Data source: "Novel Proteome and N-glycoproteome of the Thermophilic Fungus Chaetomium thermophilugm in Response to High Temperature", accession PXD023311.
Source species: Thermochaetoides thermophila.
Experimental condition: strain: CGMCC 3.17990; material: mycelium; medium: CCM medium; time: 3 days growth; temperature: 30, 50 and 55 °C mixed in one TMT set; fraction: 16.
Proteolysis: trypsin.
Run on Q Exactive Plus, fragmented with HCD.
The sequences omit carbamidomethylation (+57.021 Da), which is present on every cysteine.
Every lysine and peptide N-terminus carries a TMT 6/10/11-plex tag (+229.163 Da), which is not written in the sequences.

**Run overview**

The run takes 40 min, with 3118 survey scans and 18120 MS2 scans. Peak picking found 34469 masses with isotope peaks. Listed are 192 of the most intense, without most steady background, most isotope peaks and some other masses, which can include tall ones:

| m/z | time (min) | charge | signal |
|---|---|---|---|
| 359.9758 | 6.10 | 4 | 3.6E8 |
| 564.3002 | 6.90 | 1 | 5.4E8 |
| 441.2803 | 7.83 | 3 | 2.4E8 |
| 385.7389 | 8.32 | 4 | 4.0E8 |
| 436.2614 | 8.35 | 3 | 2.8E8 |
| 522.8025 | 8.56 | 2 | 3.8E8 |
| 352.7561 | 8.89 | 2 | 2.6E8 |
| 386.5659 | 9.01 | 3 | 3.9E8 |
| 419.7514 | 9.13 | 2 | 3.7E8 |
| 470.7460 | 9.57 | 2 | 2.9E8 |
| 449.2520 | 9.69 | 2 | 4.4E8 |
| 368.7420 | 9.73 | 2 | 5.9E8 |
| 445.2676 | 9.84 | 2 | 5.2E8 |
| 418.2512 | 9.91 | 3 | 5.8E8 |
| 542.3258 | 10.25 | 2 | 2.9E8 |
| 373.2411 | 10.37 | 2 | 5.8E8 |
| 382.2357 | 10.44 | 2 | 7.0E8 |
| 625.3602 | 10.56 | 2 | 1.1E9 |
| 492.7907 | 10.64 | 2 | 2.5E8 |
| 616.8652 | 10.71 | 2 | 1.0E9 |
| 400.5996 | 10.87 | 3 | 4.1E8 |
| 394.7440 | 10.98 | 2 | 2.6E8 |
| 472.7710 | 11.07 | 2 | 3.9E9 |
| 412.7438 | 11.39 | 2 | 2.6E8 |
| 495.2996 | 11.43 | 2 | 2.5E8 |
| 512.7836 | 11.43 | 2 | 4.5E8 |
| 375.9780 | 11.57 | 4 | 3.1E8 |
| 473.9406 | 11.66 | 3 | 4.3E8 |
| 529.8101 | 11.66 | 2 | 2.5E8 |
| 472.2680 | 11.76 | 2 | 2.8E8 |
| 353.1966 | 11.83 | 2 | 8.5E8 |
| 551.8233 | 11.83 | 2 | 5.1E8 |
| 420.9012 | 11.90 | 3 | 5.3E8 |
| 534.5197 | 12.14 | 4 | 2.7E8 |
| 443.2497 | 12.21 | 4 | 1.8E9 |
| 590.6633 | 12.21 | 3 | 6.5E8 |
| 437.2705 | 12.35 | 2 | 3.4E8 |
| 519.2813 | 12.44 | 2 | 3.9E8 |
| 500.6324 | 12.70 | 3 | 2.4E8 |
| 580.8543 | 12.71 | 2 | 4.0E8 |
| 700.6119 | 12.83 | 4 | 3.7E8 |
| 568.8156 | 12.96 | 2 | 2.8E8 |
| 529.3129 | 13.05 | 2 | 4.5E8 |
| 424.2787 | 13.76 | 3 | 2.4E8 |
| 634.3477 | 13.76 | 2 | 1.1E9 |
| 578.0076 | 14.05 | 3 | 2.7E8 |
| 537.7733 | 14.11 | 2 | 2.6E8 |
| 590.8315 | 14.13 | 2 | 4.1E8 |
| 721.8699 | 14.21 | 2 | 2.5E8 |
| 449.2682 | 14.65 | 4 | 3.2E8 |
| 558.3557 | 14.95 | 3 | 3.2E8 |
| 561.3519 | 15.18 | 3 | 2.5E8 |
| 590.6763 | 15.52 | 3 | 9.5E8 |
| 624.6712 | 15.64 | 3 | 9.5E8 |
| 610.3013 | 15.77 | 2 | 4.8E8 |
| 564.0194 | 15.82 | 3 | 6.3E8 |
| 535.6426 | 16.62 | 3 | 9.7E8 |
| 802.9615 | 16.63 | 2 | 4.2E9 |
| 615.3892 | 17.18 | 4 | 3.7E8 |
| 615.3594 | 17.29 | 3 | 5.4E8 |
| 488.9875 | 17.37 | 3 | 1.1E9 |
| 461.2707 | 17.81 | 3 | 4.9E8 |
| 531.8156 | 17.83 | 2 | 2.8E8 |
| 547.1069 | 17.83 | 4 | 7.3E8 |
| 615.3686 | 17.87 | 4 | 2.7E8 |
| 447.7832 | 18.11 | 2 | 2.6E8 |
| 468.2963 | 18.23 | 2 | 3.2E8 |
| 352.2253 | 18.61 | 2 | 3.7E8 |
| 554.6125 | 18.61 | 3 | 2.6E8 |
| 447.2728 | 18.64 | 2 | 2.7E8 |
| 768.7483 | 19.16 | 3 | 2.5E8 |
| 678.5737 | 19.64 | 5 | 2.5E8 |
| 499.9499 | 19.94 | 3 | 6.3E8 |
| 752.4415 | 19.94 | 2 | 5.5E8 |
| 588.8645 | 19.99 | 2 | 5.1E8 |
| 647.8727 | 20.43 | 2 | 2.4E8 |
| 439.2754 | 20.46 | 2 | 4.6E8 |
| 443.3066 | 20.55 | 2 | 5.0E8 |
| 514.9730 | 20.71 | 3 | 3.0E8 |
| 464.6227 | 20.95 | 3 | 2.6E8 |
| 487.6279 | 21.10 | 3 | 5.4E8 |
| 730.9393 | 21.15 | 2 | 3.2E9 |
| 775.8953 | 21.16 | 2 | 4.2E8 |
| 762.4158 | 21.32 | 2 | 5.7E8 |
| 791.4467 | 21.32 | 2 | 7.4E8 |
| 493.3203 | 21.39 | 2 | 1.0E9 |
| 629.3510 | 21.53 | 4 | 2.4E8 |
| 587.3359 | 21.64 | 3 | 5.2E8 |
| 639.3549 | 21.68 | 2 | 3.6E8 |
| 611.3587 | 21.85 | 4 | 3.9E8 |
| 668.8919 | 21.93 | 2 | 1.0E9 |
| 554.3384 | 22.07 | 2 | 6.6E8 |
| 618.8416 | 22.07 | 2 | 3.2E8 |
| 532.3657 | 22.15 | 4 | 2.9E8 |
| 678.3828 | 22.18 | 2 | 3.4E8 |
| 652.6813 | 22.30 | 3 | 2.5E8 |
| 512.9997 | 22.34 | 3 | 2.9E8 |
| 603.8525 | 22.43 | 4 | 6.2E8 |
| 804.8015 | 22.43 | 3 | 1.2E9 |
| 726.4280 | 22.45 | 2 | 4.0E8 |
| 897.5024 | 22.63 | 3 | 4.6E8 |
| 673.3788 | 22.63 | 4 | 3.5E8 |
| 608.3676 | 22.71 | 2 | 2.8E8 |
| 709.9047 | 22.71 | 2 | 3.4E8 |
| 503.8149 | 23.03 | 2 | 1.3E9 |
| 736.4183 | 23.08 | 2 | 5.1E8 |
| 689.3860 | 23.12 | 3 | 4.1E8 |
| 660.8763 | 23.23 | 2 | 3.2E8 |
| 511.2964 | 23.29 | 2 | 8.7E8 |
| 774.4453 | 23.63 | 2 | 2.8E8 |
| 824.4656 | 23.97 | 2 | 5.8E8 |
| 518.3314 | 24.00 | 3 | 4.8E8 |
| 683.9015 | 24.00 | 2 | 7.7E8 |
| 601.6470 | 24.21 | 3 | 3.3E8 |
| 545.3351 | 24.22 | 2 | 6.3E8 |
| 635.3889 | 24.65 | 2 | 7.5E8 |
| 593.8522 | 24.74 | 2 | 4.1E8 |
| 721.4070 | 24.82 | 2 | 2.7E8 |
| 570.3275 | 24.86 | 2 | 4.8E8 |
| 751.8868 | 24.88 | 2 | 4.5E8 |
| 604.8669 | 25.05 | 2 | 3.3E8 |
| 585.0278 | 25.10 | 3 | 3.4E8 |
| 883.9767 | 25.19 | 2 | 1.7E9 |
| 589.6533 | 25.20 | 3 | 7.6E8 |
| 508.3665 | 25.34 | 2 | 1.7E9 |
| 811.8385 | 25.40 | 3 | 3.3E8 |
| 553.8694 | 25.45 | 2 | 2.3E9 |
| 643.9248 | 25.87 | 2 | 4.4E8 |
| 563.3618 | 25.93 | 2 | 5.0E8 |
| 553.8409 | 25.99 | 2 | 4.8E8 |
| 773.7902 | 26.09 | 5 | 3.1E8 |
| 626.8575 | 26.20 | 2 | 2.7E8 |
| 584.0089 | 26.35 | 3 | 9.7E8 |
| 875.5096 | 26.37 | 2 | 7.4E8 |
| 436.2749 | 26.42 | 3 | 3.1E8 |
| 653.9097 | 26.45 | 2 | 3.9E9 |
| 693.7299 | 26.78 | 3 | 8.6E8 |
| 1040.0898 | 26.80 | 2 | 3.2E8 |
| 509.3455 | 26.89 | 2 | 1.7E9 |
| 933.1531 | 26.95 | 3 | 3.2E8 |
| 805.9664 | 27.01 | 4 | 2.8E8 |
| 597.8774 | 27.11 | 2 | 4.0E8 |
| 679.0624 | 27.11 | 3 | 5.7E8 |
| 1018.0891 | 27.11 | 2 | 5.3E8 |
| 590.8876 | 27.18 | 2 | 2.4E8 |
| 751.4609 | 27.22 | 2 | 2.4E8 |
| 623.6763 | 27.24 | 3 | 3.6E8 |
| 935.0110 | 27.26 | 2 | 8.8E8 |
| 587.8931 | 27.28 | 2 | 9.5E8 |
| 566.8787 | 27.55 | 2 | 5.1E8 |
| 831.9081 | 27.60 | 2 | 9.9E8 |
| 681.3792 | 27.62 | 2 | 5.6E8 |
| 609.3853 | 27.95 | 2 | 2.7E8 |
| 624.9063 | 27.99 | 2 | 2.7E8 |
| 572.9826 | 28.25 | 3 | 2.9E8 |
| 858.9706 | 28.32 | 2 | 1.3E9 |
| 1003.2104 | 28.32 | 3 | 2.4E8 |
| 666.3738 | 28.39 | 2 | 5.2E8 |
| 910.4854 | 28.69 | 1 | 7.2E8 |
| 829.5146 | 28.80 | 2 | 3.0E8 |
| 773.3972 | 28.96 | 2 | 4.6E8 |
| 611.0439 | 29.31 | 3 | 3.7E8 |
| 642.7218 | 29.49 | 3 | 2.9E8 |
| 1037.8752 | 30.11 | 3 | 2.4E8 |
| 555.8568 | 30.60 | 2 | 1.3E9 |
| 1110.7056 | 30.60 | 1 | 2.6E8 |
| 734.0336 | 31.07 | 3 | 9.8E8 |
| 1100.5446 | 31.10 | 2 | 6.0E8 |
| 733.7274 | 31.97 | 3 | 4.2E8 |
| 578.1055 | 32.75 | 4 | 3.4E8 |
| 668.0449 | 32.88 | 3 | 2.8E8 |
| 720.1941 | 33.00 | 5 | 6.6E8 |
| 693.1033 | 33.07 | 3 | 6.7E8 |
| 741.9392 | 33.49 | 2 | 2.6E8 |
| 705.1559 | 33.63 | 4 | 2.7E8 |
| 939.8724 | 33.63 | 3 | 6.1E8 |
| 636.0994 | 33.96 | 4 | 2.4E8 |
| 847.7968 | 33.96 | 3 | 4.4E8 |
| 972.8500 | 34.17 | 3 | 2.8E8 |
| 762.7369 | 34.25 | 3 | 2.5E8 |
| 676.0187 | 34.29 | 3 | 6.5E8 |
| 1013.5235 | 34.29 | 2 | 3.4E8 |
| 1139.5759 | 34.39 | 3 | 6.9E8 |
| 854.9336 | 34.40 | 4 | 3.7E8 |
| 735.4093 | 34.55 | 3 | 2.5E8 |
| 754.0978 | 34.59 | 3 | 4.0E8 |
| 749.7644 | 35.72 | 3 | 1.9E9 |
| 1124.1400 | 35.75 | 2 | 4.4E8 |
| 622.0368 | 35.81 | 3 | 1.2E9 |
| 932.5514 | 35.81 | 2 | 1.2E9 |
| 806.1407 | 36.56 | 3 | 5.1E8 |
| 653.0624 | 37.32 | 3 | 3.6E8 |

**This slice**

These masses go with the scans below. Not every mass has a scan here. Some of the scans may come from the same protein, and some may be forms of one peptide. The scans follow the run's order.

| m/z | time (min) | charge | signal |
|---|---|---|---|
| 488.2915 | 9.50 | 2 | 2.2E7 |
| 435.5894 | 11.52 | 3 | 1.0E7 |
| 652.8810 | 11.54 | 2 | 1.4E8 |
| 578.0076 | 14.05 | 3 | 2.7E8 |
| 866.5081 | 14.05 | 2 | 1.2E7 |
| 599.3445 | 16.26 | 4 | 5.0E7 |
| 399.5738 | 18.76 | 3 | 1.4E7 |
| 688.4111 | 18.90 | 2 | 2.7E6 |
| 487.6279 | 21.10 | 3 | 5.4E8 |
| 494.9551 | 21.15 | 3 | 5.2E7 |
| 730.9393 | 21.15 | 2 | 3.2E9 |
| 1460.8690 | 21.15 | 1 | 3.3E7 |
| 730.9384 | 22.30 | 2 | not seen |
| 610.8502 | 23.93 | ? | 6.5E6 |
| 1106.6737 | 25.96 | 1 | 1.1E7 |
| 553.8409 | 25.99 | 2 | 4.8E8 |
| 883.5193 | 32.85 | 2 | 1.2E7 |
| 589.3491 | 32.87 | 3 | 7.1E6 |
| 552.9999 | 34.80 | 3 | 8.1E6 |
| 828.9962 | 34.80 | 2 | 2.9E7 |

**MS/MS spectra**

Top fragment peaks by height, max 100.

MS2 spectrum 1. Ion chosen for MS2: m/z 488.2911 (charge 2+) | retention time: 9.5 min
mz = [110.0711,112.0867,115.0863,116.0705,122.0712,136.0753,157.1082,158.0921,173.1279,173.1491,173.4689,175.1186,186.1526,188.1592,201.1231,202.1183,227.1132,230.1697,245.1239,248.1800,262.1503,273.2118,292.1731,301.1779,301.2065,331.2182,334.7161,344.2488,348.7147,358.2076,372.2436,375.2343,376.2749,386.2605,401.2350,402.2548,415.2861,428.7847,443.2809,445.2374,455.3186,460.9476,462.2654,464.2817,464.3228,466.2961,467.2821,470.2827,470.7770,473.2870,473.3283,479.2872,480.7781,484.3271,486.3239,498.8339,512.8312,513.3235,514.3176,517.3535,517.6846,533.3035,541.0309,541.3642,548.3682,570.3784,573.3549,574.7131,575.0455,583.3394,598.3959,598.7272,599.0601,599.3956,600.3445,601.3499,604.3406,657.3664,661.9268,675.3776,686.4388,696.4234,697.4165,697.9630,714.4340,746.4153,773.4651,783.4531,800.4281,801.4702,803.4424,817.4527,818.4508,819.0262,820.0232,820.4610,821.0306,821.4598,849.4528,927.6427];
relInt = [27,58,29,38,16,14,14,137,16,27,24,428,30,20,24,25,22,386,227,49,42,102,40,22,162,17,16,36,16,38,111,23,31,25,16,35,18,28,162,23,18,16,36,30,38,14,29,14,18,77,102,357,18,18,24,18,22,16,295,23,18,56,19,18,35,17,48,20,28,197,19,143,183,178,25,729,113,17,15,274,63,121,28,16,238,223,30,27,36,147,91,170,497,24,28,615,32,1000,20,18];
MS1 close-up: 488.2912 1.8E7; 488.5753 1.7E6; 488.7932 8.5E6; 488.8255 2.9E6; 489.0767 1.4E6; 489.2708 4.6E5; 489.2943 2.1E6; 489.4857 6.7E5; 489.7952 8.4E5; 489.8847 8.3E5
Peak assignments: {"175.1186": "y(1)+", "262.1503": "y(2)+", "375.2343": "y(3)+", "462.2654": "y(4)+", "533.3035": "y(5)+", "604.3406": "y(6)+", "675.3776": "y(7)+", "301.2065": "b(1)+", "372.2436": "b(2)+", "443.2809": "b(3)+", "514.3176": "b(4)+", "601.3499": "b(5)+", "714.4340": "b(6)+", "801.4702": "b(7)+", "157.1082": "y(1)-H2O+", "158.0921": "y(1)-NH3+", "245.1239": "y(2)-NH3+", "358.2076": "y(3)-NH3+", "445.2374": "y(4)-NH3+", "657.3664": "y(7)-H2O+", "583.3394": "b(5)-H2O+", "696.4234": "b(6)-H2O+", "783.4531": "b(7)-H2O+", "273.2118": "a(1)+", "344.2488": "a(2)+", "415.2861": "a(3)+", "486.3239": "a(4)+", "573.3549": "a(5)+", "686.4388": "a(6)+", "773.4651": "a(7)+", "479.2872": "parent-H2O++", "173.1279": "internal-SL-CO", "201.1231": "internal-SL", "112.0867": "Imm-R-NH3", "230.1697": "cleaved tag"}
Call: AAAASLSR 99%
From: Putative transporter protein (CTHT_0019260, G0S312, Chaetomium thermophilum)

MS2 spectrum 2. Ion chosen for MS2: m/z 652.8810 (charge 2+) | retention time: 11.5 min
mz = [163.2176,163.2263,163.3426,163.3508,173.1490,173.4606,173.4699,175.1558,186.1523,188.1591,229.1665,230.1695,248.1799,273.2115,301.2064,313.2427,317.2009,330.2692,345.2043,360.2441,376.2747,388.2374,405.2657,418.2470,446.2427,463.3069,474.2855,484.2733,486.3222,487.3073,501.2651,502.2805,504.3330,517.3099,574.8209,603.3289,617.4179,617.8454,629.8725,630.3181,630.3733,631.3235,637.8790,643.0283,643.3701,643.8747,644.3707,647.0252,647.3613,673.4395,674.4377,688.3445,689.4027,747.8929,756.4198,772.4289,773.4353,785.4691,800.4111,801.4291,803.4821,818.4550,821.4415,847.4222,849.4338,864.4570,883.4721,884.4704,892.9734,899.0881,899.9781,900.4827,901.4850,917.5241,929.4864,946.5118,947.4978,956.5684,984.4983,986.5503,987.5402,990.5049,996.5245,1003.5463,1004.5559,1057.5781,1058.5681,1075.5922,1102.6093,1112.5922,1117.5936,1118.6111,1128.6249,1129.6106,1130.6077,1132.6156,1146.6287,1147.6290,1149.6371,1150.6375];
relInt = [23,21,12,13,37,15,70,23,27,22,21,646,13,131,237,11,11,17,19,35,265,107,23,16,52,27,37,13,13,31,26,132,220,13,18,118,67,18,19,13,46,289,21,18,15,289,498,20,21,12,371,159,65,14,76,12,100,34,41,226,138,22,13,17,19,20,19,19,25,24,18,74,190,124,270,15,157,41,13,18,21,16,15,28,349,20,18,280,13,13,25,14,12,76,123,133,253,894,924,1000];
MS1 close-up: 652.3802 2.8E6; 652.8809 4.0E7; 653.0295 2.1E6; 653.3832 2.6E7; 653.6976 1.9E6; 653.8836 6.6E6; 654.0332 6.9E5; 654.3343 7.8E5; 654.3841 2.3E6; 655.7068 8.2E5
Peak assignments: {"376.2747": "y(1)+", "504.3330": "y(2)+", "617.4179": "y(3)+", "674.4377": "y(4)+", "803.4821": "y(5)+", "917.5241": "y(6)+", "1004.5559": "y(7)+", "301.2064": "b(1)+", "388.2374": "b(2)+", "502.2805": "b(3)+", "631.3235": "b(4)+", "688.3445": "b(5)+", "801.4291": "b(6)+", "929.4864": "b(7)+", "486.3222": "y(2)-H2O+", "487.3073": "y(2)-NH3+", "785.4691": "y(5)-H2O+", "986.5503": "y(7)-H2O+", "484.2733": "b(3)-H2O+", "273.2115": "a(1)+", "360.2441": "a(2)+", "474.2855": "a(3)+", "603.3289": "a(4)+", "773.4353": "a(6)+", "643.8747": "parent-H2O++", "644.3707": "parent-NH3++", "230.1695": "cleaved tag"}
Call: ASNEGLQK 99%
From: Acyl carrier protein (CTHT_0050230, G0SBG9, Chaetomium thermophilum)

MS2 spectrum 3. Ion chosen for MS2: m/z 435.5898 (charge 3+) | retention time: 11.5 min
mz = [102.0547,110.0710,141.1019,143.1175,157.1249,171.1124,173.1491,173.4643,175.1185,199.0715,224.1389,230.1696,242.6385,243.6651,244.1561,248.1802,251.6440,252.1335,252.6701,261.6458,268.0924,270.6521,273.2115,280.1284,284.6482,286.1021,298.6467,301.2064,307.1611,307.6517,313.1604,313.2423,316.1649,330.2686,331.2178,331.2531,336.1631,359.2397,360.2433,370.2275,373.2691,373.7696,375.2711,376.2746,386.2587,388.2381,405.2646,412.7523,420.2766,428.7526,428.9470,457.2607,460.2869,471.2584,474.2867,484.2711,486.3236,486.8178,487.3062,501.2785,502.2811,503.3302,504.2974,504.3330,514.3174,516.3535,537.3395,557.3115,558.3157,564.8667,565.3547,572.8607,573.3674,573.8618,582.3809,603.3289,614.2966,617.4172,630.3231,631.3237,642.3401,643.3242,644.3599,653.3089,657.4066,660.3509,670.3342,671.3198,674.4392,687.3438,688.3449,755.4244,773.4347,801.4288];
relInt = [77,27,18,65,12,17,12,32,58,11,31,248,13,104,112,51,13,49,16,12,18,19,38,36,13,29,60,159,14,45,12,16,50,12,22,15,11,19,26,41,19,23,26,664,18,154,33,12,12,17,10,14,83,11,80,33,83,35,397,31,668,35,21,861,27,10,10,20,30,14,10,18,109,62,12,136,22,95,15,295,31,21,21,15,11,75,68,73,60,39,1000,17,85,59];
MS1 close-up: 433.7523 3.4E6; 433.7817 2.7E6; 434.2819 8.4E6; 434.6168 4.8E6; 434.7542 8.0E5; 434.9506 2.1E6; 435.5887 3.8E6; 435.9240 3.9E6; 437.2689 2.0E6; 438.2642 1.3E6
The same neutral mass as scan 2, in a different charge state and at about the same time. Recurring here: that scan's b(3)+, b(4)+, b(5)+, b(6)+, y(1)+, y(2)+, y(3)+ and y(4)+.
Peak assignments: {"376.2746": "y(1)+", "504.3330": "y(2)+", "252.6701": "y(2)++", "617.4172": "y(3)+", "674.4392": "y(4)+", "301.2064": "b(1)+", "388.2381": "b(2)+", "502.2811": "b(3)+", "631.3237": "b(4)+", "688.3449": "b(5)+", "801.4288": "b(6)+", "486.3236": "y(2)-H2O+", "487.3062": "y(2)-NH3+", "244.1561": "y(2)-NH3++", "657.4066": "y(4)-NH3+", "370.2275": "b(2)-H2O+", "484.2711": "b(3)-H2O+", "614.2966": "b(4)-NH3+", "670.3342": "b(5)-H2O+", "671.3198": "b(5)-NH3+", "273.2115": "a(1)+", "360.2433": "a(2)+", "474.2867": "a(3)+", "603.3289": "a(4)+", "660.3509": "a(5)+", "773.4347": "a(6)+", "143.1175": "internal-GL-CO", "171.1124": "internal-GL", "102.0547": "Imm-E", "230.1696": "cleaved tag"}
Call: ASNEGLQK 99%
From: Acyl carrier protein (CTHT_0050230, G0SBG9, Chaetomium thermophilum)

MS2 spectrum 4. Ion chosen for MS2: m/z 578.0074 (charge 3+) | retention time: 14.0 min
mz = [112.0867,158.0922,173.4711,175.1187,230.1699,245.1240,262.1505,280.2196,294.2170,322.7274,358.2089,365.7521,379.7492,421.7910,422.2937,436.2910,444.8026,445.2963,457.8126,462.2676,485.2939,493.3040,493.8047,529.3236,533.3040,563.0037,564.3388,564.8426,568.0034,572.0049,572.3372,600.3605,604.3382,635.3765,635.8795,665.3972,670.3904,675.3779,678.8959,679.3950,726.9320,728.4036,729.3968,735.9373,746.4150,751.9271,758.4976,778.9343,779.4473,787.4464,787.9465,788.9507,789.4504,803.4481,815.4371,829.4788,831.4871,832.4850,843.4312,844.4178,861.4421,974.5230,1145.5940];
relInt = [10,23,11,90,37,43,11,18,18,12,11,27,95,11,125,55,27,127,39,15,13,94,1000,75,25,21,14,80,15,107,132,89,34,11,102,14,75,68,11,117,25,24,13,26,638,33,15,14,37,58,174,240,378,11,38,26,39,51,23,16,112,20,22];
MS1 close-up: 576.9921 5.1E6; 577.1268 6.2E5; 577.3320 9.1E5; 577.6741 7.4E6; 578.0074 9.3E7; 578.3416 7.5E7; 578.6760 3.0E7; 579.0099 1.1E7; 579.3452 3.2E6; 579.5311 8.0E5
Relative to scan 1, the neutral mass is about 756.43 Da heavier. Recurring here: that scan's y(1)+, y(2)+, y(4)+, y(5)+, y(6)+ and y(7)+.
Peak assignments: {"175.1187": "y(1)+", "262.1505": "y(2)+", "462.2676": "y(4)+", "533.3040": "y(5)+", "604.3382": "y(6)+", "675.3779": "y(7)+", "746.4150": "y(8)+", "861.4421": "y(9)+", "974.5230": "y(10)+", "1145.5940": "y(12)+", "294.2170": "b(1)++", "322.7274": "b(2)++", "758.4976": "b(3)+", "379.7492": "b(3)++", "436.2910": "b(4)++", "493.8047": "b(5)++", "529.3236": "b(6)++", "564.8426": "b(7)++", "600.3605": "b(8)++", "635.8795": "b(9)++", "679.3950": "b(10)++", "735.9373": "b(11)++", "779.4473": "b(12)++", "158.0922": "y(1)-NH3+", "245.1240": "y(2)-NH3+", "358.2089": "y(3)-NH3+", "728.4036": "y(8)-H2O+", "843.4312": "y(9)-H2O+", "844.4178": "y(9)-NH3+", "485.2939": "b(5)-NH3++", "670.3904": "b(10)-H2O++", "726.9320": "b(11)-H2O++", "572.0049": "parent-H2O+++", "572.3372": "parent-NH3+++", "112.0867": "Imm-R-NH3", "230.1699": "cleaved tag"}
Call: KGNLN[Deamidated]AAAASLSR 99%
From: Putative transporter protein (CTHT_0019260, G0S312, Chaetomium thermophilum)

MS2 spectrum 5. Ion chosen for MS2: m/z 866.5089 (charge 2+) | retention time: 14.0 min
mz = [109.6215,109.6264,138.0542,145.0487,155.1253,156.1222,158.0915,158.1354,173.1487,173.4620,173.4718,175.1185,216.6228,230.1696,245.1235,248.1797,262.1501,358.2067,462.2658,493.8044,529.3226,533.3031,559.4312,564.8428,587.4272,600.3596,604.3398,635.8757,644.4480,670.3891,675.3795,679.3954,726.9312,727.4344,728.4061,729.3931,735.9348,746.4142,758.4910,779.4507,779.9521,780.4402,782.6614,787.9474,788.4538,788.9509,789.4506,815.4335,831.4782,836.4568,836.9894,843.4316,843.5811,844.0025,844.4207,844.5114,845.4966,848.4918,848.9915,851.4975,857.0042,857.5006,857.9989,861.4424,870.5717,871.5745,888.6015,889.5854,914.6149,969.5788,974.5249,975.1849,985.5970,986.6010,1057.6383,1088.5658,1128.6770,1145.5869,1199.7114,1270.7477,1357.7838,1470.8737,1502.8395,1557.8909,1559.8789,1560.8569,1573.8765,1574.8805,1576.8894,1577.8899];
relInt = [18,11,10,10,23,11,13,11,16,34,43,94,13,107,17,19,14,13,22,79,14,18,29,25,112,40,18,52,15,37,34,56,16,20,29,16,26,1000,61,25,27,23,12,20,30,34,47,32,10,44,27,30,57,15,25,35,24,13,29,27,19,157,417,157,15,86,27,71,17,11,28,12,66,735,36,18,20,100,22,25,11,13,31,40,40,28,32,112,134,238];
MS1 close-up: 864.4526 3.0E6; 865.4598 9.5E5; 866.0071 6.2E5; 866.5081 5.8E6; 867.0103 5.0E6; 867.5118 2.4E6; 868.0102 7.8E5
The same neutral mass as scan 4, in a different charge state and at about the same time. The peaks in common include scan 4's y(4)+, y(5)+, y(6)+, y(7)+, y(8)+, y(9)+, y(10)+ and y(12)+.
Peak assignments: {"175.1185": "y(1)+", "262.1501": "y(2)+", "462.2658": "y(4)+", "533.3031": "y(5)+", "604.3398": "y(6)+", "675.3795": "y(7)+", "746.4142": "y(8)+", "861.4424": "y(9)+", "974.5249": "y(10)+", "1088.5658": "y(11)+", "1145.5869": "y(12)+", "587.4272": "b(1)+", "644.4480": "b(2)+", "758.4910": "b(3)+", "871.5745": "b(4)+", "986.6010": "b(5)+", "1057.6383": "b(6)+", "529.3226": "b(6)++", "1128.6770": "b(7)+", "564.8428": "b(7)++", "1199.7114": "b(8)+", "600.3596": "b(8)++", "1270.7477": "b(9)+", "635.8757": "b(9)++", "1357.7838": "b(10)+", "679.3954": "b(10)++", "1470.8737": "b(11)+", "735.9348": "b(11)++", "1557.8909": "b(12)+", "779.4507": "b(12)++", "158.0915": "y(1)-NH3+", "245.1235": "y(2)-NH3+", "358.2067": "y(3)-NH3+", "728.4061": "y(8)-H2O+", "729.3931": "y(8)-NH3+", "843.4316": "y(9)-H2O+", "844.4207": "y(9)-NH3+", "969.5788": "b(5)-NH3+", "670.3891": "b(10)-H2O++", "726.9312": "b(11)-H2O++", "559.4312": "a(1)+", "843.5811": "a(4)+", "857.5006": "parent-H2O++", "857.9989": "parent-NH3++", "230.1696": "cleaved tag", "727.4344": "b(11)-H2O++ M+1", "779.9521": "b(12)++ M+1"}
Call: KGNLN[Deamidated]AAAASLSR 99%
From: Putative transporter protein (CTHT_0019260, G0S312, Chaetomium thermophilum)

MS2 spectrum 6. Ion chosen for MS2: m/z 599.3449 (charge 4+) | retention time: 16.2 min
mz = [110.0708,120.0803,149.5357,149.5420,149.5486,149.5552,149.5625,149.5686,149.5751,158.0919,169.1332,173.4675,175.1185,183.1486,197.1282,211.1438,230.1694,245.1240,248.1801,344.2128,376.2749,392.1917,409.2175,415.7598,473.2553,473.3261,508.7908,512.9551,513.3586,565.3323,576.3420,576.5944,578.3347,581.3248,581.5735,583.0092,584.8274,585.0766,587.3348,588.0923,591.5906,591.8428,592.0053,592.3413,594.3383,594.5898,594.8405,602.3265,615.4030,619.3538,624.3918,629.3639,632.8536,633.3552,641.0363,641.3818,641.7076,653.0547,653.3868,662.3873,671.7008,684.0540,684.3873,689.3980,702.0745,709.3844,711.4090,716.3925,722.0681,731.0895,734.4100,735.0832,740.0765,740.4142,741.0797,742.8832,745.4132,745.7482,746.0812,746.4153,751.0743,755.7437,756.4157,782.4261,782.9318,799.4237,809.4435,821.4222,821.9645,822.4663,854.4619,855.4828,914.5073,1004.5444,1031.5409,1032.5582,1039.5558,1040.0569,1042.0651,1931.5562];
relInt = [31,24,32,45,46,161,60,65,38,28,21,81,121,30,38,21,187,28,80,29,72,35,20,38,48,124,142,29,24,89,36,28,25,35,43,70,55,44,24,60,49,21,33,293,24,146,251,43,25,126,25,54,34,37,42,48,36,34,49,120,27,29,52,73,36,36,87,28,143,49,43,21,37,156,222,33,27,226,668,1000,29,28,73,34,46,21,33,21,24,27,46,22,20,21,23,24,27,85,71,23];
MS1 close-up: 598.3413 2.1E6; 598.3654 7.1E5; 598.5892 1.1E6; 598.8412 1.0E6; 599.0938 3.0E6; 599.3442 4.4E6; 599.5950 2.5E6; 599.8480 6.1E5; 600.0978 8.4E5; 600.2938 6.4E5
Peak assignments: -
Call: none found

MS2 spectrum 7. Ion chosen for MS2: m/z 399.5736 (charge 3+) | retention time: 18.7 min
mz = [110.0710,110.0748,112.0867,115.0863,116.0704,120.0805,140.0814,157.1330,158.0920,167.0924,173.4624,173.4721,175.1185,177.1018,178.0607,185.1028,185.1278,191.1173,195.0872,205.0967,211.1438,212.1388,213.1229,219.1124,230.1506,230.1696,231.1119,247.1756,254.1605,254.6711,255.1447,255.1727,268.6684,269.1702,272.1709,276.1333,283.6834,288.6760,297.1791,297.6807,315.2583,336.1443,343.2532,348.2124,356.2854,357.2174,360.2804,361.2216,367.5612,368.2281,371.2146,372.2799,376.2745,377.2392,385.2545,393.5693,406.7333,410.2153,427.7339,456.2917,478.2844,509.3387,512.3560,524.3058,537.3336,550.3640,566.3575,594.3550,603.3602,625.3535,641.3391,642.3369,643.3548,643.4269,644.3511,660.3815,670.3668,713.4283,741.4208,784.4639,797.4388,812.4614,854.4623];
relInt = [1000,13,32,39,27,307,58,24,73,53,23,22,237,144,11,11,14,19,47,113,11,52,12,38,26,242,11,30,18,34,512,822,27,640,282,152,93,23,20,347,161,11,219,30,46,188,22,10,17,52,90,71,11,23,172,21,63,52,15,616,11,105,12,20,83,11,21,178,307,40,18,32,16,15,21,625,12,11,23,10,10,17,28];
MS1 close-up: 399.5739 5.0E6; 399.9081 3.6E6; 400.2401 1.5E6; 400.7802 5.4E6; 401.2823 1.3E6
Peak assignments: {"175.1185": "y(1)+", "272.1709": "y(2)+", "385.2545": "y(3)+", "456.2917": "y(4)+", "603.3602": "y(5)+", "660.3815": "y(6)+", "797.4388": "y(7)+", "854.4623": "y(8)+", "427.7339": "y(8)++", "343.2532": "b(1)+", "537.3336": "b(3)+", "269.1702": "b(3)++", "594.3550": "b(4)+", "297.6807": "b(4)++", "741.4208": "b(5)+", "371.2146": "b(5)++", "812.4614": "b(6)+", "406.7333": "b(6)++", "158.0920": "y(1)-NH3+", "254.1605": "y(2)-H2O+", "255.1447": "y(2)-NH3+", "368.2281": "y(3)-NH3+", "643.3548": "y(6)-NH3+", "288.6760": "b(4)-H2O++", "315.2583": "a(1)+", "372.2799": "a(2)+", "509.3387": "a(3)+", "566.3575": "a(4)+", "713.4283": "a(5)+", "784.4639": "a(6)+", "393.5693": "parent-H2O+++", "157.1330": "internal-AL-CO", "167.0924": "internal-GH-CO", "177.1018": "internal-GF-CO", "185.1278": "internal-AL", "191.1173": "internal-FA-CO", "195.0872": "internal-GH", "205.0967": "internal-GF", "211.1438": "internal-LP", "219.1124": "internal-FA", "276.1333": "internal-GFA", "110.0710": "Imm-H", "112.0867": "Imm-R-NH3", "120.0805": "Imm-F", "230.1696": "cleaved tag"}
Call: IGHGFALPR 99%
From: adenosine deaminase (CTHT_0041000, G0SA49, Chaetomium thermophilum)

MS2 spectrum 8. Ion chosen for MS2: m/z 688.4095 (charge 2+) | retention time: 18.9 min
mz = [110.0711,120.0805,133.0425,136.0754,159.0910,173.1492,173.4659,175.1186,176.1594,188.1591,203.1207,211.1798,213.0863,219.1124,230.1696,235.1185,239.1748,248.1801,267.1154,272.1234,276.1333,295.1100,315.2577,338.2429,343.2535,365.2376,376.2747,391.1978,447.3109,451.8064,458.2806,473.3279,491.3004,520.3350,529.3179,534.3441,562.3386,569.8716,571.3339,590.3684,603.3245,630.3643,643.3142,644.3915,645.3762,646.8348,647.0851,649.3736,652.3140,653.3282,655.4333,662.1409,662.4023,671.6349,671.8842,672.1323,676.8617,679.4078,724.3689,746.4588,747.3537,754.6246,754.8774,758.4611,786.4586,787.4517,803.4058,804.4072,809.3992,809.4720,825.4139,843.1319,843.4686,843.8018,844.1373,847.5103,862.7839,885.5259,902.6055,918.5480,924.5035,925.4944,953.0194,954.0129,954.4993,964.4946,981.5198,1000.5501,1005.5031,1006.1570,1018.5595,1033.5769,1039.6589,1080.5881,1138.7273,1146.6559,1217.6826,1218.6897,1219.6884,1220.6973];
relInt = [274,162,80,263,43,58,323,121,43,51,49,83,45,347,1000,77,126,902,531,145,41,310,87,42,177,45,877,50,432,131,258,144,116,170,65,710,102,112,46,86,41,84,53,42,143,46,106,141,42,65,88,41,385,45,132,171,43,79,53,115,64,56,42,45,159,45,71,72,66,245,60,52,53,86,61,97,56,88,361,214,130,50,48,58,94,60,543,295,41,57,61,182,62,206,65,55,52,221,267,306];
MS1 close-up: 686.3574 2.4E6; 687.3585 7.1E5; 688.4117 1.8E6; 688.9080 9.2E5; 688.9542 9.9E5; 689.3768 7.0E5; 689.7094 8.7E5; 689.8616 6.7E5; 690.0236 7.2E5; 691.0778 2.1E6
Peak assignments: {"376.2747": "y(1)+", "491.3004": "y(2)+", "590.3684": "y(3)+", "746.4588": "y(5)+", "847.5103": "y(6)+", "918.5480": "y(7)+", "1033.5769": "y(8)+", "343.2535": "b(1)+", "458.2806": "b(2)+", "529.3179": "b(3)+", "630.3643": "b(4)+", "786.4586": "b(6)+", "885.5259": "b(7)+", "1000.5501": "b(8)+", "315.2577": "a(1)+", "758.4611": "a(6)+", "679.4078": "parent-H2O++", "230.1696": "cleaved tag"}
Call: IDATGVVDK 99%
From: RNA helicase-like protein (CTHT_0032380, G0S562, Chaetomium thermophilum)

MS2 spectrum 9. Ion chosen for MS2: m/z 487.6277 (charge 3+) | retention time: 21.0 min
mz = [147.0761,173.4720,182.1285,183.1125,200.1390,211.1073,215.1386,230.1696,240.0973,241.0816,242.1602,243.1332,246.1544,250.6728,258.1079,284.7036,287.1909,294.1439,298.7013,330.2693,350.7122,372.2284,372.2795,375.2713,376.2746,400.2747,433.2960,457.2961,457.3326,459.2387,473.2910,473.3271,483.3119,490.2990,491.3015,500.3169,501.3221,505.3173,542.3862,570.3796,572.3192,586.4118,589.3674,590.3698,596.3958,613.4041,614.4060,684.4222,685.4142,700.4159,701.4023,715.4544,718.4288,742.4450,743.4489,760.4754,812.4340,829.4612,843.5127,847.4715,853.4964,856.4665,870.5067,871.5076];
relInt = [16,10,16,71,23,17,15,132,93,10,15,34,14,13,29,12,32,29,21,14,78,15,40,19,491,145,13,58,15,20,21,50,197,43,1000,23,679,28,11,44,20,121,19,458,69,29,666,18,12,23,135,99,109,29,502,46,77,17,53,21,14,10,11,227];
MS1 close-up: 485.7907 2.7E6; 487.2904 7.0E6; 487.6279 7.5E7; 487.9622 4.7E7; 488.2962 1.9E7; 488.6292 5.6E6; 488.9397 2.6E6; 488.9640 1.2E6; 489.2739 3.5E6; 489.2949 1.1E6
Peak assignments: {"376.2746": "y(1)+", "491.3015": "y(2)+", "246.1544": "y(2)++", "590.3698": "y(3)+", "718.4288": "y(4)+", "847.4715": "y(5)+", "287.1909": "b(1)+", "400.2747": "b(2)+", "501.3221": "b(3)+", "614.4060": "b(4)+", "743.4489": "b(5)+", "871.5076": "b(6)+", "473.2910": "y(2)-H2O+", "700.4159": "y(4)-H2O+", "701.4023": "y(4)-NH3+", "350.7122": "y(4)-H2O++", "829.4612": "y(5)-H2O+", "483.3119": "b(3)-H2O+", "596.3958": "b(4)-H2O+", "853.4964": "b(6)-H2O+", "372.2795": "a(2)+", "473.3271": "a(3)+", "586.4118": "a(4)+", "715.4544": "a(5)+", "843.5127": "a(6)+", "215.1386": "internal-LT", "240.0973": "internal-EQ-H2O", "243.1332": "internal-LE", "258.1079": "internal-EQ", "230.1696": "cleaved tag"}
Call: GLTLEQVDK 99%
From: Putative transporter protein (CTHT_0019260, G0S312, Chaetomium thermophilum)

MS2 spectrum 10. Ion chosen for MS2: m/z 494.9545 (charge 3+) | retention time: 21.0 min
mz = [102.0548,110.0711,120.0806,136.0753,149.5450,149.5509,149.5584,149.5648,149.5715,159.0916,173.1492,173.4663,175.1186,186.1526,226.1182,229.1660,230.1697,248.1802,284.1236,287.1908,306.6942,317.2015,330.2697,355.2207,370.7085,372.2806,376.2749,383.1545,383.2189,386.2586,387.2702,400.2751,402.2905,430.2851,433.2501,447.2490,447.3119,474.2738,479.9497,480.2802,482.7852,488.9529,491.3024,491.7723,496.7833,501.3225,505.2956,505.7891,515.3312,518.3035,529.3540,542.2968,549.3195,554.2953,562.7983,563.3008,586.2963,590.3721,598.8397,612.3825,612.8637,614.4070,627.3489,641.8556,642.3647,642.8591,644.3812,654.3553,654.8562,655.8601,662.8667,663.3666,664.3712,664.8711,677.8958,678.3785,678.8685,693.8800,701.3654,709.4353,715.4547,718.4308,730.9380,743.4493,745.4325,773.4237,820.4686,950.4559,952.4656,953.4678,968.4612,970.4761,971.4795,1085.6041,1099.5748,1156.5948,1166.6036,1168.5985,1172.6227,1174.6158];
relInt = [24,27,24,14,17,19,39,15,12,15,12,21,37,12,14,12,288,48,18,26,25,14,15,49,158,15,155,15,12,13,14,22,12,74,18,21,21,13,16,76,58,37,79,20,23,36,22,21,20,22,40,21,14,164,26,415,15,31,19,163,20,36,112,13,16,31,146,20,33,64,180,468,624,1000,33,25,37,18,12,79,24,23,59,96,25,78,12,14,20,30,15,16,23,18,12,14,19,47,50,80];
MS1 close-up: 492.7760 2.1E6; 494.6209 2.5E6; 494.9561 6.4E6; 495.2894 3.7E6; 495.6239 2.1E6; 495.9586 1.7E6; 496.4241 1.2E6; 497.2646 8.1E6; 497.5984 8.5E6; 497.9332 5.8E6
Peak assignments: {"376.2749": "y(1)+", "491.3024": "y(2)+", "590.3721": "y(3)+", "718.4308": "y(4)+", "491.7723": "y(6)++", "542.2968": "y(7)++", "598.8397": "y(8)++", "287.1908": "b(1)+", "400.2751": "b(2)+", "501.3225": "b(3)+", "614.4070": "b(4)+", "474.2738": "y(2)-NH3+", "372.2806": "a(2)+", "488.9529": "parent-H2O+++", "230.1697": "cleaved tag"}
Call: GLTLEQVDK plus a sodium ion in place of a proton (+21.982 Da), site not determined 40%; alternatively other 60%
From: Putative transporter protein (CTHT_0019260, G0S312, Chaetomium thermophilum), if the peptide is right

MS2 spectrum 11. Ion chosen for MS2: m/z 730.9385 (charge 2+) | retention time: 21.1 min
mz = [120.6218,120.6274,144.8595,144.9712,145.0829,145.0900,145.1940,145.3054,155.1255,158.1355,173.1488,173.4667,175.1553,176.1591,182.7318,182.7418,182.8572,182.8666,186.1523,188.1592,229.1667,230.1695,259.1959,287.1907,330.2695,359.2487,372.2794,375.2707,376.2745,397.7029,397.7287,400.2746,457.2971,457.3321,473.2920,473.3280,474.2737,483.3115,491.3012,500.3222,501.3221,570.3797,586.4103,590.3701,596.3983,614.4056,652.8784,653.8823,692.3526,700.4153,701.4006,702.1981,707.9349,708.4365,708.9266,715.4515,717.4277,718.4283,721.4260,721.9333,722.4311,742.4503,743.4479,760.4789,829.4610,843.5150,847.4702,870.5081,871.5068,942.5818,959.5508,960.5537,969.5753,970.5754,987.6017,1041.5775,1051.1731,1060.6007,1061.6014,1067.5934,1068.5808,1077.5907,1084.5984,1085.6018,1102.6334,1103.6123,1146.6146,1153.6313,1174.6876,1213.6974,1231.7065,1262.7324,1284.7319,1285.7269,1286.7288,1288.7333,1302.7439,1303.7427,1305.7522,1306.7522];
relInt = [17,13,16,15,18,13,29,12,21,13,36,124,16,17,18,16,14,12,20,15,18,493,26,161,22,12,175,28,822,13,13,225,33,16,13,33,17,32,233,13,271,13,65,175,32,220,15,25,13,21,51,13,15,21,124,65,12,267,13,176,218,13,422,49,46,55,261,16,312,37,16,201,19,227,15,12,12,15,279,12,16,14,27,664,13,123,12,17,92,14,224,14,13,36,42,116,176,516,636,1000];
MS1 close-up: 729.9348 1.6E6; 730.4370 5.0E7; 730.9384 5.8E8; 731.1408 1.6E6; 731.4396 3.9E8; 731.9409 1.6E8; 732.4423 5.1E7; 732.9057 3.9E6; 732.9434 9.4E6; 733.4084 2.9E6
The same neutral mass as scan 9, at another charge and at about the same time. Shared peaks include that scan's b(4)+, b(5)+, b(6)+, y(1)+, y(2)+, y(3)+, y(4)+ and y(5)+.
Peak assignments: {"376.2745": "y(1)+", "491.3012": "y(2)+", "590.3701": "y(3)+", "718.4283": "y(4)+", "847.4702": "y(5)+", "960.5537": "y(6)+", "1061.6014": "y(7)+", "1174.6876": "y(8)+", "287.1907": "b(1)+", "400.2746": "b(2)+", "501.3221": "b(3)+", "614.4056": "b(4)+", "743.4479": "b(5)+", "871.5068": "b(6)+", "970.5754": "b(7)+", "1085.6018": "b(8)+", "359.2487": "y(1)-NH3+", "473.2920": "y(2)-H2O+", "474.2737": "y(2)-NH3+", "700.4153": "y(4)-H2O+", "701.4006": "y(4)-NH3+", "829.4610": "y(5)-H2O+", "483.3115": "b(3)-H2O+", "596.3983": "b(4)-H2O+", "1067.5934": "b(8)-H2O+", "1068.5808": "b(8)-NH3+", "259.1959": "a(1)+", "372.2794": "a(2)+", "473.3280": "a(3)+", "586.4103": "a(4)+", "715.4515": "a(5)+", "843.5150": "a(6)+", "942.5818": "a(7)+", "721.9333": "parent-H2O++", "722.4311": "parent-NH3++", "230.1695": "cleaved tag"}
Call: GLTLEQVDK 99%
From: Putative transporter protein (CTHT_0019260, G0S312, Chaetomium thermophilum)

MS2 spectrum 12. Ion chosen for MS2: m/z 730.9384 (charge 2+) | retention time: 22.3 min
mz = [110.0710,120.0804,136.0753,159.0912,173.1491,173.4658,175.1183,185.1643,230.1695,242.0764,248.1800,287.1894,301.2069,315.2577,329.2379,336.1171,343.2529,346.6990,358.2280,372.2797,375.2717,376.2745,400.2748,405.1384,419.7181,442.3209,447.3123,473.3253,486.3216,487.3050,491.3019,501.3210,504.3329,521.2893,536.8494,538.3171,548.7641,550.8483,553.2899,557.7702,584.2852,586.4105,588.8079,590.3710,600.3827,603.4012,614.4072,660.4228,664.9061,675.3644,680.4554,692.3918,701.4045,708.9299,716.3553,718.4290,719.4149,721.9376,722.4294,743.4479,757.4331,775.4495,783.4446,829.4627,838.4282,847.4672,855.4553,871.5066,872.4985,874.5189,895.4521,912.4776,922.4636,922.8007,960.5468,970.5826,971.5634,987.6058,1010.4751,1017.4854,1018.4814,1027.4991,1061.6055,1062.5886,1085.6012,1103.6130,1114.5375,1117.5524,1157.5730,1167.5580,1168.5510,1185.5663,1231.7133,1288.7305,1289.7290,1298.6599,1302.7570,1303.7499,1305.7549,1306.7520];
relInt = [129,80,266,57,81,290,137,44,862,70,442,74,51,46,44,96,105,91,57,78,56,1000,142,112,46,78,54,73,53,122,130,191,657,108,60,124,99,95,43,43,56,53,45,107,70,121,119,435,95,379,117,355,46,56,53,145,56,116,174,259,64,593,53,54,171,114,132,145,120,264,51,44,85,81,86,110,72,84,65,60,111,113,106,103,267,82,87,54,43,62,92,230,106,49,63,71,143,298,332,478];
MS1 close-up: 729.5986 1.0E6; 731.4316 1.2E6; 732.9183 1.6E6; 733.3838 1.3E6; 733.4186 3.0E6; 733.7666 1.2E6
The same precursor as scan 11. Recurring here: that scan's b(8)+, y(1)+, y(2)+, y(3)+, y(4)+, y(5)+, y(6)+ and y(7)+.
Peak assignments: {"376.2745": "y(1)+", "491.3019": "y(2)+", "590.3710": "y(3)+", "718.4290": "y(4)+", "847.4672": "y(5)+", "960.5468": "y(6)+", "1061.6055": "y(7)+", "287.1894": "b(1)+", "400.2748": "b(2)+", "501.3210": "b(3)+", "614.4072": "b(4)+", "743.4479": "b(5)+", "871.5066": "b(6)+", "970.5826": "b(7)+", "1085.6012": "b(8)+", "701.4045": "y(4)-NH3+", "829.4627": "y(5)-H2O+", "372.2797": "a(2)+", "473.3253": "a(3)+", "586.4105": "a(4)+", "721.9376": "parent-H2O++", "722.4294": "parent-NH3++", "230.1695": "cleaved tag"}
Call: GLTLEQVDK 99%
From: Putative transporter protein (CTHT_0019260, G0S312, Chaetomium thermophilum)

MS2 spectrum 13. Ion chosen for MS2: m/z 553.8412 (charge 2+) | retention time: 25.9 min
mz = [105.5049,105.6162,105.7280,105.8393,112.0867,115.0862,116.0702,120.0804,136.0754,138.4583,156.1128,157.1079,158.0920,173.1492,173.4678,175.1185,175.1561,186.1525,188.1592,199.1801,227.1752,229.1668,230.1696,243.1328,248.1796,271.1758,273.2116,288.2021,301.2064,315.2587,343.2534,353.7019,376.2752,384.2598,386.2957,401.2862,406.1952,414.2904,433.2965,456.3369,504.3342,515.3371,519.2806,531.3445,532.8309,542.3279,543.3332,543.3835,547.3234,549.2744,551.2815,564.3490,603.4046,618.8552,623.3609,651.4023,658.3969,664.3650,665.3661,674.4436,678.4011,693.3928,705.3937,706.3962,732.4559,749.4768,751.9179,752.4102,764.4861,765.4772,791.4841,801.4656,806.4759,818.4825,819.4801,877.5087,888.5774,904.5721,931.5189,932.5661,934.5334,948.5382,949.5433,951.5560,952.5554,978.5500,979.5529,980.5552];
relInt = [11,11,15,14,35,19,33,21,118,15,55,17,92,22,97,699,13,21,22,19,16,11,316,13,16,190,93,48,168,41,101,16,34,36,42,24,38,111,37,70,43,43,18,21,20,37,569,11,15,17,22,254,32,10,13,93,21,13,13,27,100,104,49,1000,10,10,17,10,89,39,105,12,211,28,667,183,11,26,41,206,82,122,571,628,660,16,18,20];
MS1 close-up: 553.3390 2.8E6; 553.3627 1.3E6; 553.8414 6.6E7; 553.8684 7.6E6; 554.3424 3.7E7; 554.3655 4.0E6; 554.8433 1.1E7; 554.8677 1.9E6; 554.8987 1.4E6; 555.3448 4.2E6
Peak assignments: {"175.1185": "y(1)+", "288.2021": "y(2)+", "401.2862": "y(3)+", "564.3490": "y(4)+", "693.3928": "y(5)+", "806.4759": "y(6)+", "301.2064": "b(1)+", "414.2904": "b(2)+", "543.3332": "b(3)+", "706.3962": "b(4)+", "819.4801": "b(5)+", "932.5661": "b(6)+", "157.1079": "y(1)-H2O+", "158.0920": "y(1)-NH3+", "271.1758": "y(2)-NH3+", "384.2598": "y(3)-NH3+", "547.3234": "y(4)-NH3+", "801.4656": "b(5)-H2O+", "273.2116": "a(1)+", "386.2957": "a(2)+", "515.3371": "a(3)+", "678.4011": "a(4)+", "791.4841": "a(5)+", "904.5721": "a(6)+", "199.1801": "internal-IL-CO", "227.1752": "internal-IL", "243.1328": "internal-IE", "406.1952": "internal-IEY", "519.2806": "internal-IEYI", "112.0867": "Imm-R-NH3", "136.0754": "Imm-Y", "230.1696": "cleaved tag"}
Call: AIEYILR 99%
From: Acyl carrier protein (CTHT_0050230, G0SBG9, Chaetomium thermophilum)

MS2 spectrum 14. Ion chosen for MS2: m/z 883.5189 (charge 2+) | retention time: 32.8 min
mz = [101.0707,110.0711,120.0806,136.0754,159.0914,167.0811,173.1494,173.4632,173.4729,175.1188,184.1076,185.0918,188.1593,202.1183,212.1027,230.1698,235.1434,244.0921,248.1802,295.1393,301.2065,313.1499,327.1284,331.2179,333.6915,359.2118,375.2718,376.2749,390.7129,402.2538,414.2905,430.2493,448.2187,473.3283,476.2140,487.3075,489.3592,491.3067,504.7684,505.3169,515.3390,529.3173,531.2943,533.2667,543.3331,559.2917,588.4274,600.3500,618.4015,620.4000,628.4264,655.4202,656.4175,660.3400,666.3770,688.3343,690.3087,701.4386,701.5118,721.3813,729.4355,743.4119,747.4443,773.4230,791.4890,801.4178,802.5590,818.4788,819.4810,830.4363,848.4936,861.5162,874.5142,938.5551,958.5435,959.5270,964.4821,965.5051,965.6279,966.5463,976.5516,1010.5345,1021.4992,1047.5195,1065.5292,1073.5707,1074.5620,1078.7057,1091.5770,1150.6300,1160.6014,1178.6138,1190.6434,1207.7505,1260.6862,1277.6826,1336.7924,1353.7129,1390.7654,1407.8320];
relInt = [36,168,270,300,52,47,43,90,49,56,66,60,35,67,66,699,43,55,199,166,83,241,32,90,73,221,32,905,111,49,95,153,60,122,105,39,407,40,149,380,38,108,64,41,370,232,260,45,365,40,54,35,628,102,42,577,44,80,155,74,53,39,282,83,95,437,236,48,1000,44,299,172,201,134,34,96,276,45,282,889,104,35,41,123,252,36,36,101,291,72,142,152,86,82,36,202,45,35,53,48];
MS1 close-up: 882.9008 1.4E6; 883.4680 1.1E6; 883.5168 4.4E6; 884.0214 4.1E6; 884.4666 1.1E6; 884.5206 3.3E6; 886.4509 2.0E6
Peak assignments: {"376.2749": "y(1)+", "489.3592": "y(2)+", "588.4274": "y(3)+", "701.5118": "y(4)+", "802.5590": "y(5)+", "965.6279": "y(6)+", "1078.7057": "y(7)+", "1207.7505": "y(8)+", "1336.7924": "y(9)+", "1407.8320": "y(10)+", "359.2118": "b(1)+", "430.2493": "b(2)+", "559.2917": "b(3)+", "688.3343": "b(4)+", "801.4178": "b(5)+", "964.4821": "b(6)+", "1065.5292": "b(7)+", "1178.6138": "b(8)+", "1277.6826": "b(9)+", "1390.7654": "b(10)+", "1047.5195": "b(7)-H2O+", "1160.6014": "b(8)-H2O+", "331.2179": "a(1)+", "402.2538": "a(2)+", "531.2943": "a(3)+", "660.3400": "a(4)+", "773.4230": "a(5)+", "874.5142": "parent-H2O++", "136.0754": "Imm-Y", "230.1698": "cleaved tag"}
Call: EAEEIYTLVLK 99%
From: Xaa-Pro aminopeptidase (CTHT_0024740, G0S5L9, Chaetomium thermophilum)

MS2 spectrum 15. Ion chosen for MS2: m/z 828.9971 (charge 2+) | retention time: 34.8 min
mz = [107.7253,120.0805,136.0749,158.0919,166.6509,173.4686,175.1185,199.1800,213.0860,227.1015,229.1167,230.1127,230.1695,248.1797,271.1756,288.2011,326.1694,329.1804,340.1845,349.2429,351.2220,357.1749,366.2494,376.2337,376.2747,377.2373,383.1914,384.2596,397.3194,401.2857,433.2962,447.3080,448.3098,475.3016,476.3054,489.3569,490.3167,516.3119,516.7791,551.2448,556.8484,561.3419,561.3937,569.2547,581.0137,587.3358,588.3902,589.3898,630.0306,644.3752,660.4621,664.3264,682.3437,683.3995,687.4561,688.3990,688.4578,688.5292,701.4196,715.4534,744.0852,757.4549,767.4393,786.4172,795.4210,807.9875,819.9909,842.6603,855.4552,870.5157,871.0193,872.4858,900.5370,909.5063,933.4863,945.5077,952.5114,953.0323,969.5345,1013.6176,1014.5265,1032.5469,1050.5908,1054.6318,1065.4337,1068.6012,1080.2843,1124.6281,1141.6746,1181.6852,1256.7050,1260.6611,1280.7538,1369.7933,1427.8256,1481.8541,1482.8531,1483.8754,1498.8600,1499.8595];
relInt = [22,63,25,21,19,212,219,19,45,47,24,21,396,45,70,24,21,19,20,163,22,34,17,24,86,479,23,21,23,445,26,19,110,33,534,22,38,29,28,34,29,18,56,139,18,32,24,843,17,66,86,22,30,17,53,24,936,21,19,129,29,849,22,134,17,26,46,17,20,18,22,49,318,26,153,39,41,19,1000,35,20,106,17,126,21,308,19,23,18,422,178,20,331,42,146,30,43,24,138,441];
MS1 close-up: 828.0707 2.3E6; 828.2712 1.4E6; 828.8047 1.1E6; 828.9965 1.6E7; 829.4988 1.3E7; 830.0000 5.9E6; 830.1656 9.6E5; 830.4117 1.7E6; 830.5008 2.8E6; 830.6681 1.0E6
Peak assignments: {"175.1185": "y(1)+", "288.2011": "y(2)+", "401.2857": "y(3)+", "516.3119": "y(4)+", "644.3752": "y(6)+", "757.4549": "y(7)+", "872.4858": "y(8)+", "969.5345": "y(9)+", "1068.6012": "y(10)+", "1181.6852": "y(11)+", "1280.7538": "y(12)+", "377.2373": "b(1)+", "476.3054": "b(2)+", "589.3898": "b(3)+", "688.4578": "b(4)+", "900.5370": "b(6)+", "1013.6176": "b(7)+", "1141.6746": "b(9)+", "1256.7050": "b(10)+", "1369.7933": "b(11)+", "158.0919": "y(1)-NH3+", "271.1756": "y(2)-NH3+", "384.2596": "y(3)-NH3+", "855.4552": "y(8)-NH3+", "952.5114": "y(9)-NH3+", "1050.5908": "y(10)-H2O+", "349.2429": "a(1)+", "448.3098": "a(2)+", "561.3937": "a(3)+", "660.4621": "a(4)+", "819.9909": "parent-H2O++", "213.0860": "internal-PD", "229.1167": "internal-DL", "326.1694": "internal-PDL", "357.1749": "internal-DLGA", "383.1914": "internal-PDLG", "569.2547": "internal-PDLGAD", "120.0805": "Imm-F", "230.1695": "cleaved tag"}
Call: FVLVPDLGADLIR 99%
From: Uncharacterized protein (CTHT_0040250, G0S8T3, Chaetomium thermophilum)

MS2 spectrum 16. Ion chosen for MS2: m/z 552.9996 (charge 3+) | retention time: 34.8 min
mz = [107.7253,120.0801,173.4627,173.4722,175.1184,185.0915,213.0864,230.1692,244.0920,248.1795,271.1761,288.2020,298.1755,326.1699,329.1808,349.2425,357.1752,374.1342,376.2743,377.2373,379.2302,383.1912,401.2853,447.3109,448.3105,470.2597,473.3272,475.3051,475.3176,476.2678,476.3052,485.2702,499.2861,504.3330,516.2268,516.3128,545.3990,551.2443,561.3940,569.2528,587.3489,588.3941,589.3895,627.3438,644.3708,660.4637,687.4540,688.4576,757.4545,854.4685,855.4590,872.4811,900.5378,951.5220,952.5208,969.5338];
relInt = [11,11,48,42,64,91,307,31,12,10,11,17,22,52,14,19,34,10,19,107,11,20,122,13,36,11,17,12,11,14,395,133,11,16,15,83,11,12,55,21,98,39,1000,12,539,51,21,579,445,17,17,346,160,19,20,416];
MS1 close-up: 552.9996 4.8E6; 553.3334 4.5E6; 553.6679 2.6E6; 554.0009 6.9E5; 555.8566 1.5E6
Same neutral mass as scan 15, at another charge and at about the same time. Recurring here: that scan's y(1)+, y(2)+, y(3)+, y(4)+, y(6)+, y(7)+, y(8)+ and y(9)+.
Peak assignments: {"175.1184": "y(1)+", "288.2020": "y(2)+", "401.2853": "y(3)+", "516.3128": "y(4)+", "587.3489": "y(5)+", "644.3708": "y(6)+", "757.4545": "y(7)+", "379.2302": "y(7)++", "872.4811": "y(8)+", "969.5338": "y(9)+", "485.2702": "y(9)++", "377.2373": "b(1)+", "476.3052": "b(2)+", "589.3895": "b(3)+", "688.4576": "b(4)+", "900.5378": "b(6)+", "271.1761": "y(2)-NH3+", "499.2861": "y(4)-NH3+", "627.3438": "y(6)-NH3+", "854.4685": "y(8)-H2O+", "855.4590": "y(8)-NH3+", "951.5220": "y(9)-H2O+", "476.2678": "y(9)-H2O++", "349.2425": "a(1)+", "448.3105": "a(2)+", "561.3940": "a(3)+", "660.4637": "a(4)+", "185.0915": "internal-PD-CO", "213.0864": "internal-PD", "244.0920": "internal-GAD", "326.1699": "internal-PDL", "357.1752": "internal-DLGA", "383.1912": "internal-PDLG", "569.2528": "internal-PDLGAD", "120.0801": "Imm-F", "230.1692": "cleaved tag", "952.5208": "y(9)-H2O+ M+1"}
Call: FVLVPDLGADLIR 99%
From: Uncharacterized protein (CTHT_0040250, G0S8T3, Chaetomium thermophilum)

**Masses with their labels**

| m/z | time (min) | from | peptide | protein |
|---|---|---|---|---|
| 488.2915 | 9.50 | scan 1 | AAAASLSR | Putative transporter protein (G0S312) |
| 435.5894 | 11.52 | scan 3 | ASNEGLQK | Acyl carrier protein (G0SBG9) |
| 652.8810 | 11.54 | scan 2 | ASNEGLQK | Acyl carrier protein (G0SBG9) |
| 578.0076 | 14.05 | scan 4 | KGNLN[Deamidated]AAAASLSR | Putative transporter protein (G0S312) |
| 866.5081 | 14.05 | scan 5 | KGNLN[Deamidated]AAAASLSR | Putative transporter protein (G0S312) |
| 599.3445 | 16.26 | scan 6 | no label | - |
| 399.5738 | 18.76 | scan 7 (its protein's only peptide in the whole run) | IGHGFALPR | adenosine deaminase (G0SA49) (rests on one peptide) |
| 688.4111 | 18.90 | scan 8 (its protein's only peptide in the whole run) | IDATGVVDK | RNA helicase-like protein (G0S562) (rests on one peptide) |
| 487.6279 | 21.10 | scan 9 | GLTLEQVDK | Putative transporter protein (G0S312) |
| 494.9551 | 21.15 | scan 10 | GLTLEQVDK with a sodium ion in place of a proton (+21.982 Da) (unlocalised) (only a guess) | Putative transporter protein (G0S312), if the peptide is right |
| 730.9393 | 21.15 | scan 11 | GLTLEQVDK | Putative transporter protein (G0S312) |
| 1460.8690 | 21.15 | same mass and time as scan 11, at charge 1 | GLTLEQVDK | Putative transporter protein (G0S312) |
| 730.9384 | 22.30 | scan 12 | GLTLEQVDK | Putative transporter protein (G0S312) |
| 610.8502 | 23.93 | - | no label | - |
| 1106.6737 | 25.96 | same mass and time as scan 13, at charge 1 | AIEYILR | Acyl carrier protein (G0SBG9) |
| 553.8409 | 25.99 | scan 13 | AIEYILR | Acyl carrier protein (G0SBG9) |
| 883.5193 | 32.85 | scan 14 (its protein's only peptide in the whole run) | EAEEIYTLVLK | Xaa-Pro aminopeptidase (G0S5L9) (rests on one peptide) |
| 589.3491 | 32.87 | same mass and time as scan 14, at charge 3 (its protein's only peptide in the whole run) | EAEEIYTLVLK | Xaa-Pro aminopeptidase (G0S5L9) (rests on one peptide) |
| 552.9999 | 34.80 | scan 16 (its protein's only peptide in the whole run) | FVLVPDLGADLIR | Uncharacterized protein (G0S8T3) (rests on one peptide) |
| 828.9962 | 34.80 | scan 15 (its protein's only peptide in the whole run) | FVLVPDLGADLIR | Uncharacterized protein (G0S8T3) (rests on one peptide) |

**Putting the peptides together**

- Scans 1, 4, 5, 9, 11 and 12: 3 peptides of Putative transporter protein (CTHT_0019260, G0S312, Chaetomium thermophilum). These scans cover residues 358-370 and 632-640 of its 680 residues. Scan 10 may belong here too.
- Scans 2, 3 and 13: 2 peptides of Acyl carrier protein (CTHT_0050230, G0SBG9, Chaetomium thermophilum). These scans cover residues 54-61 and 130-136 of its 141 residues.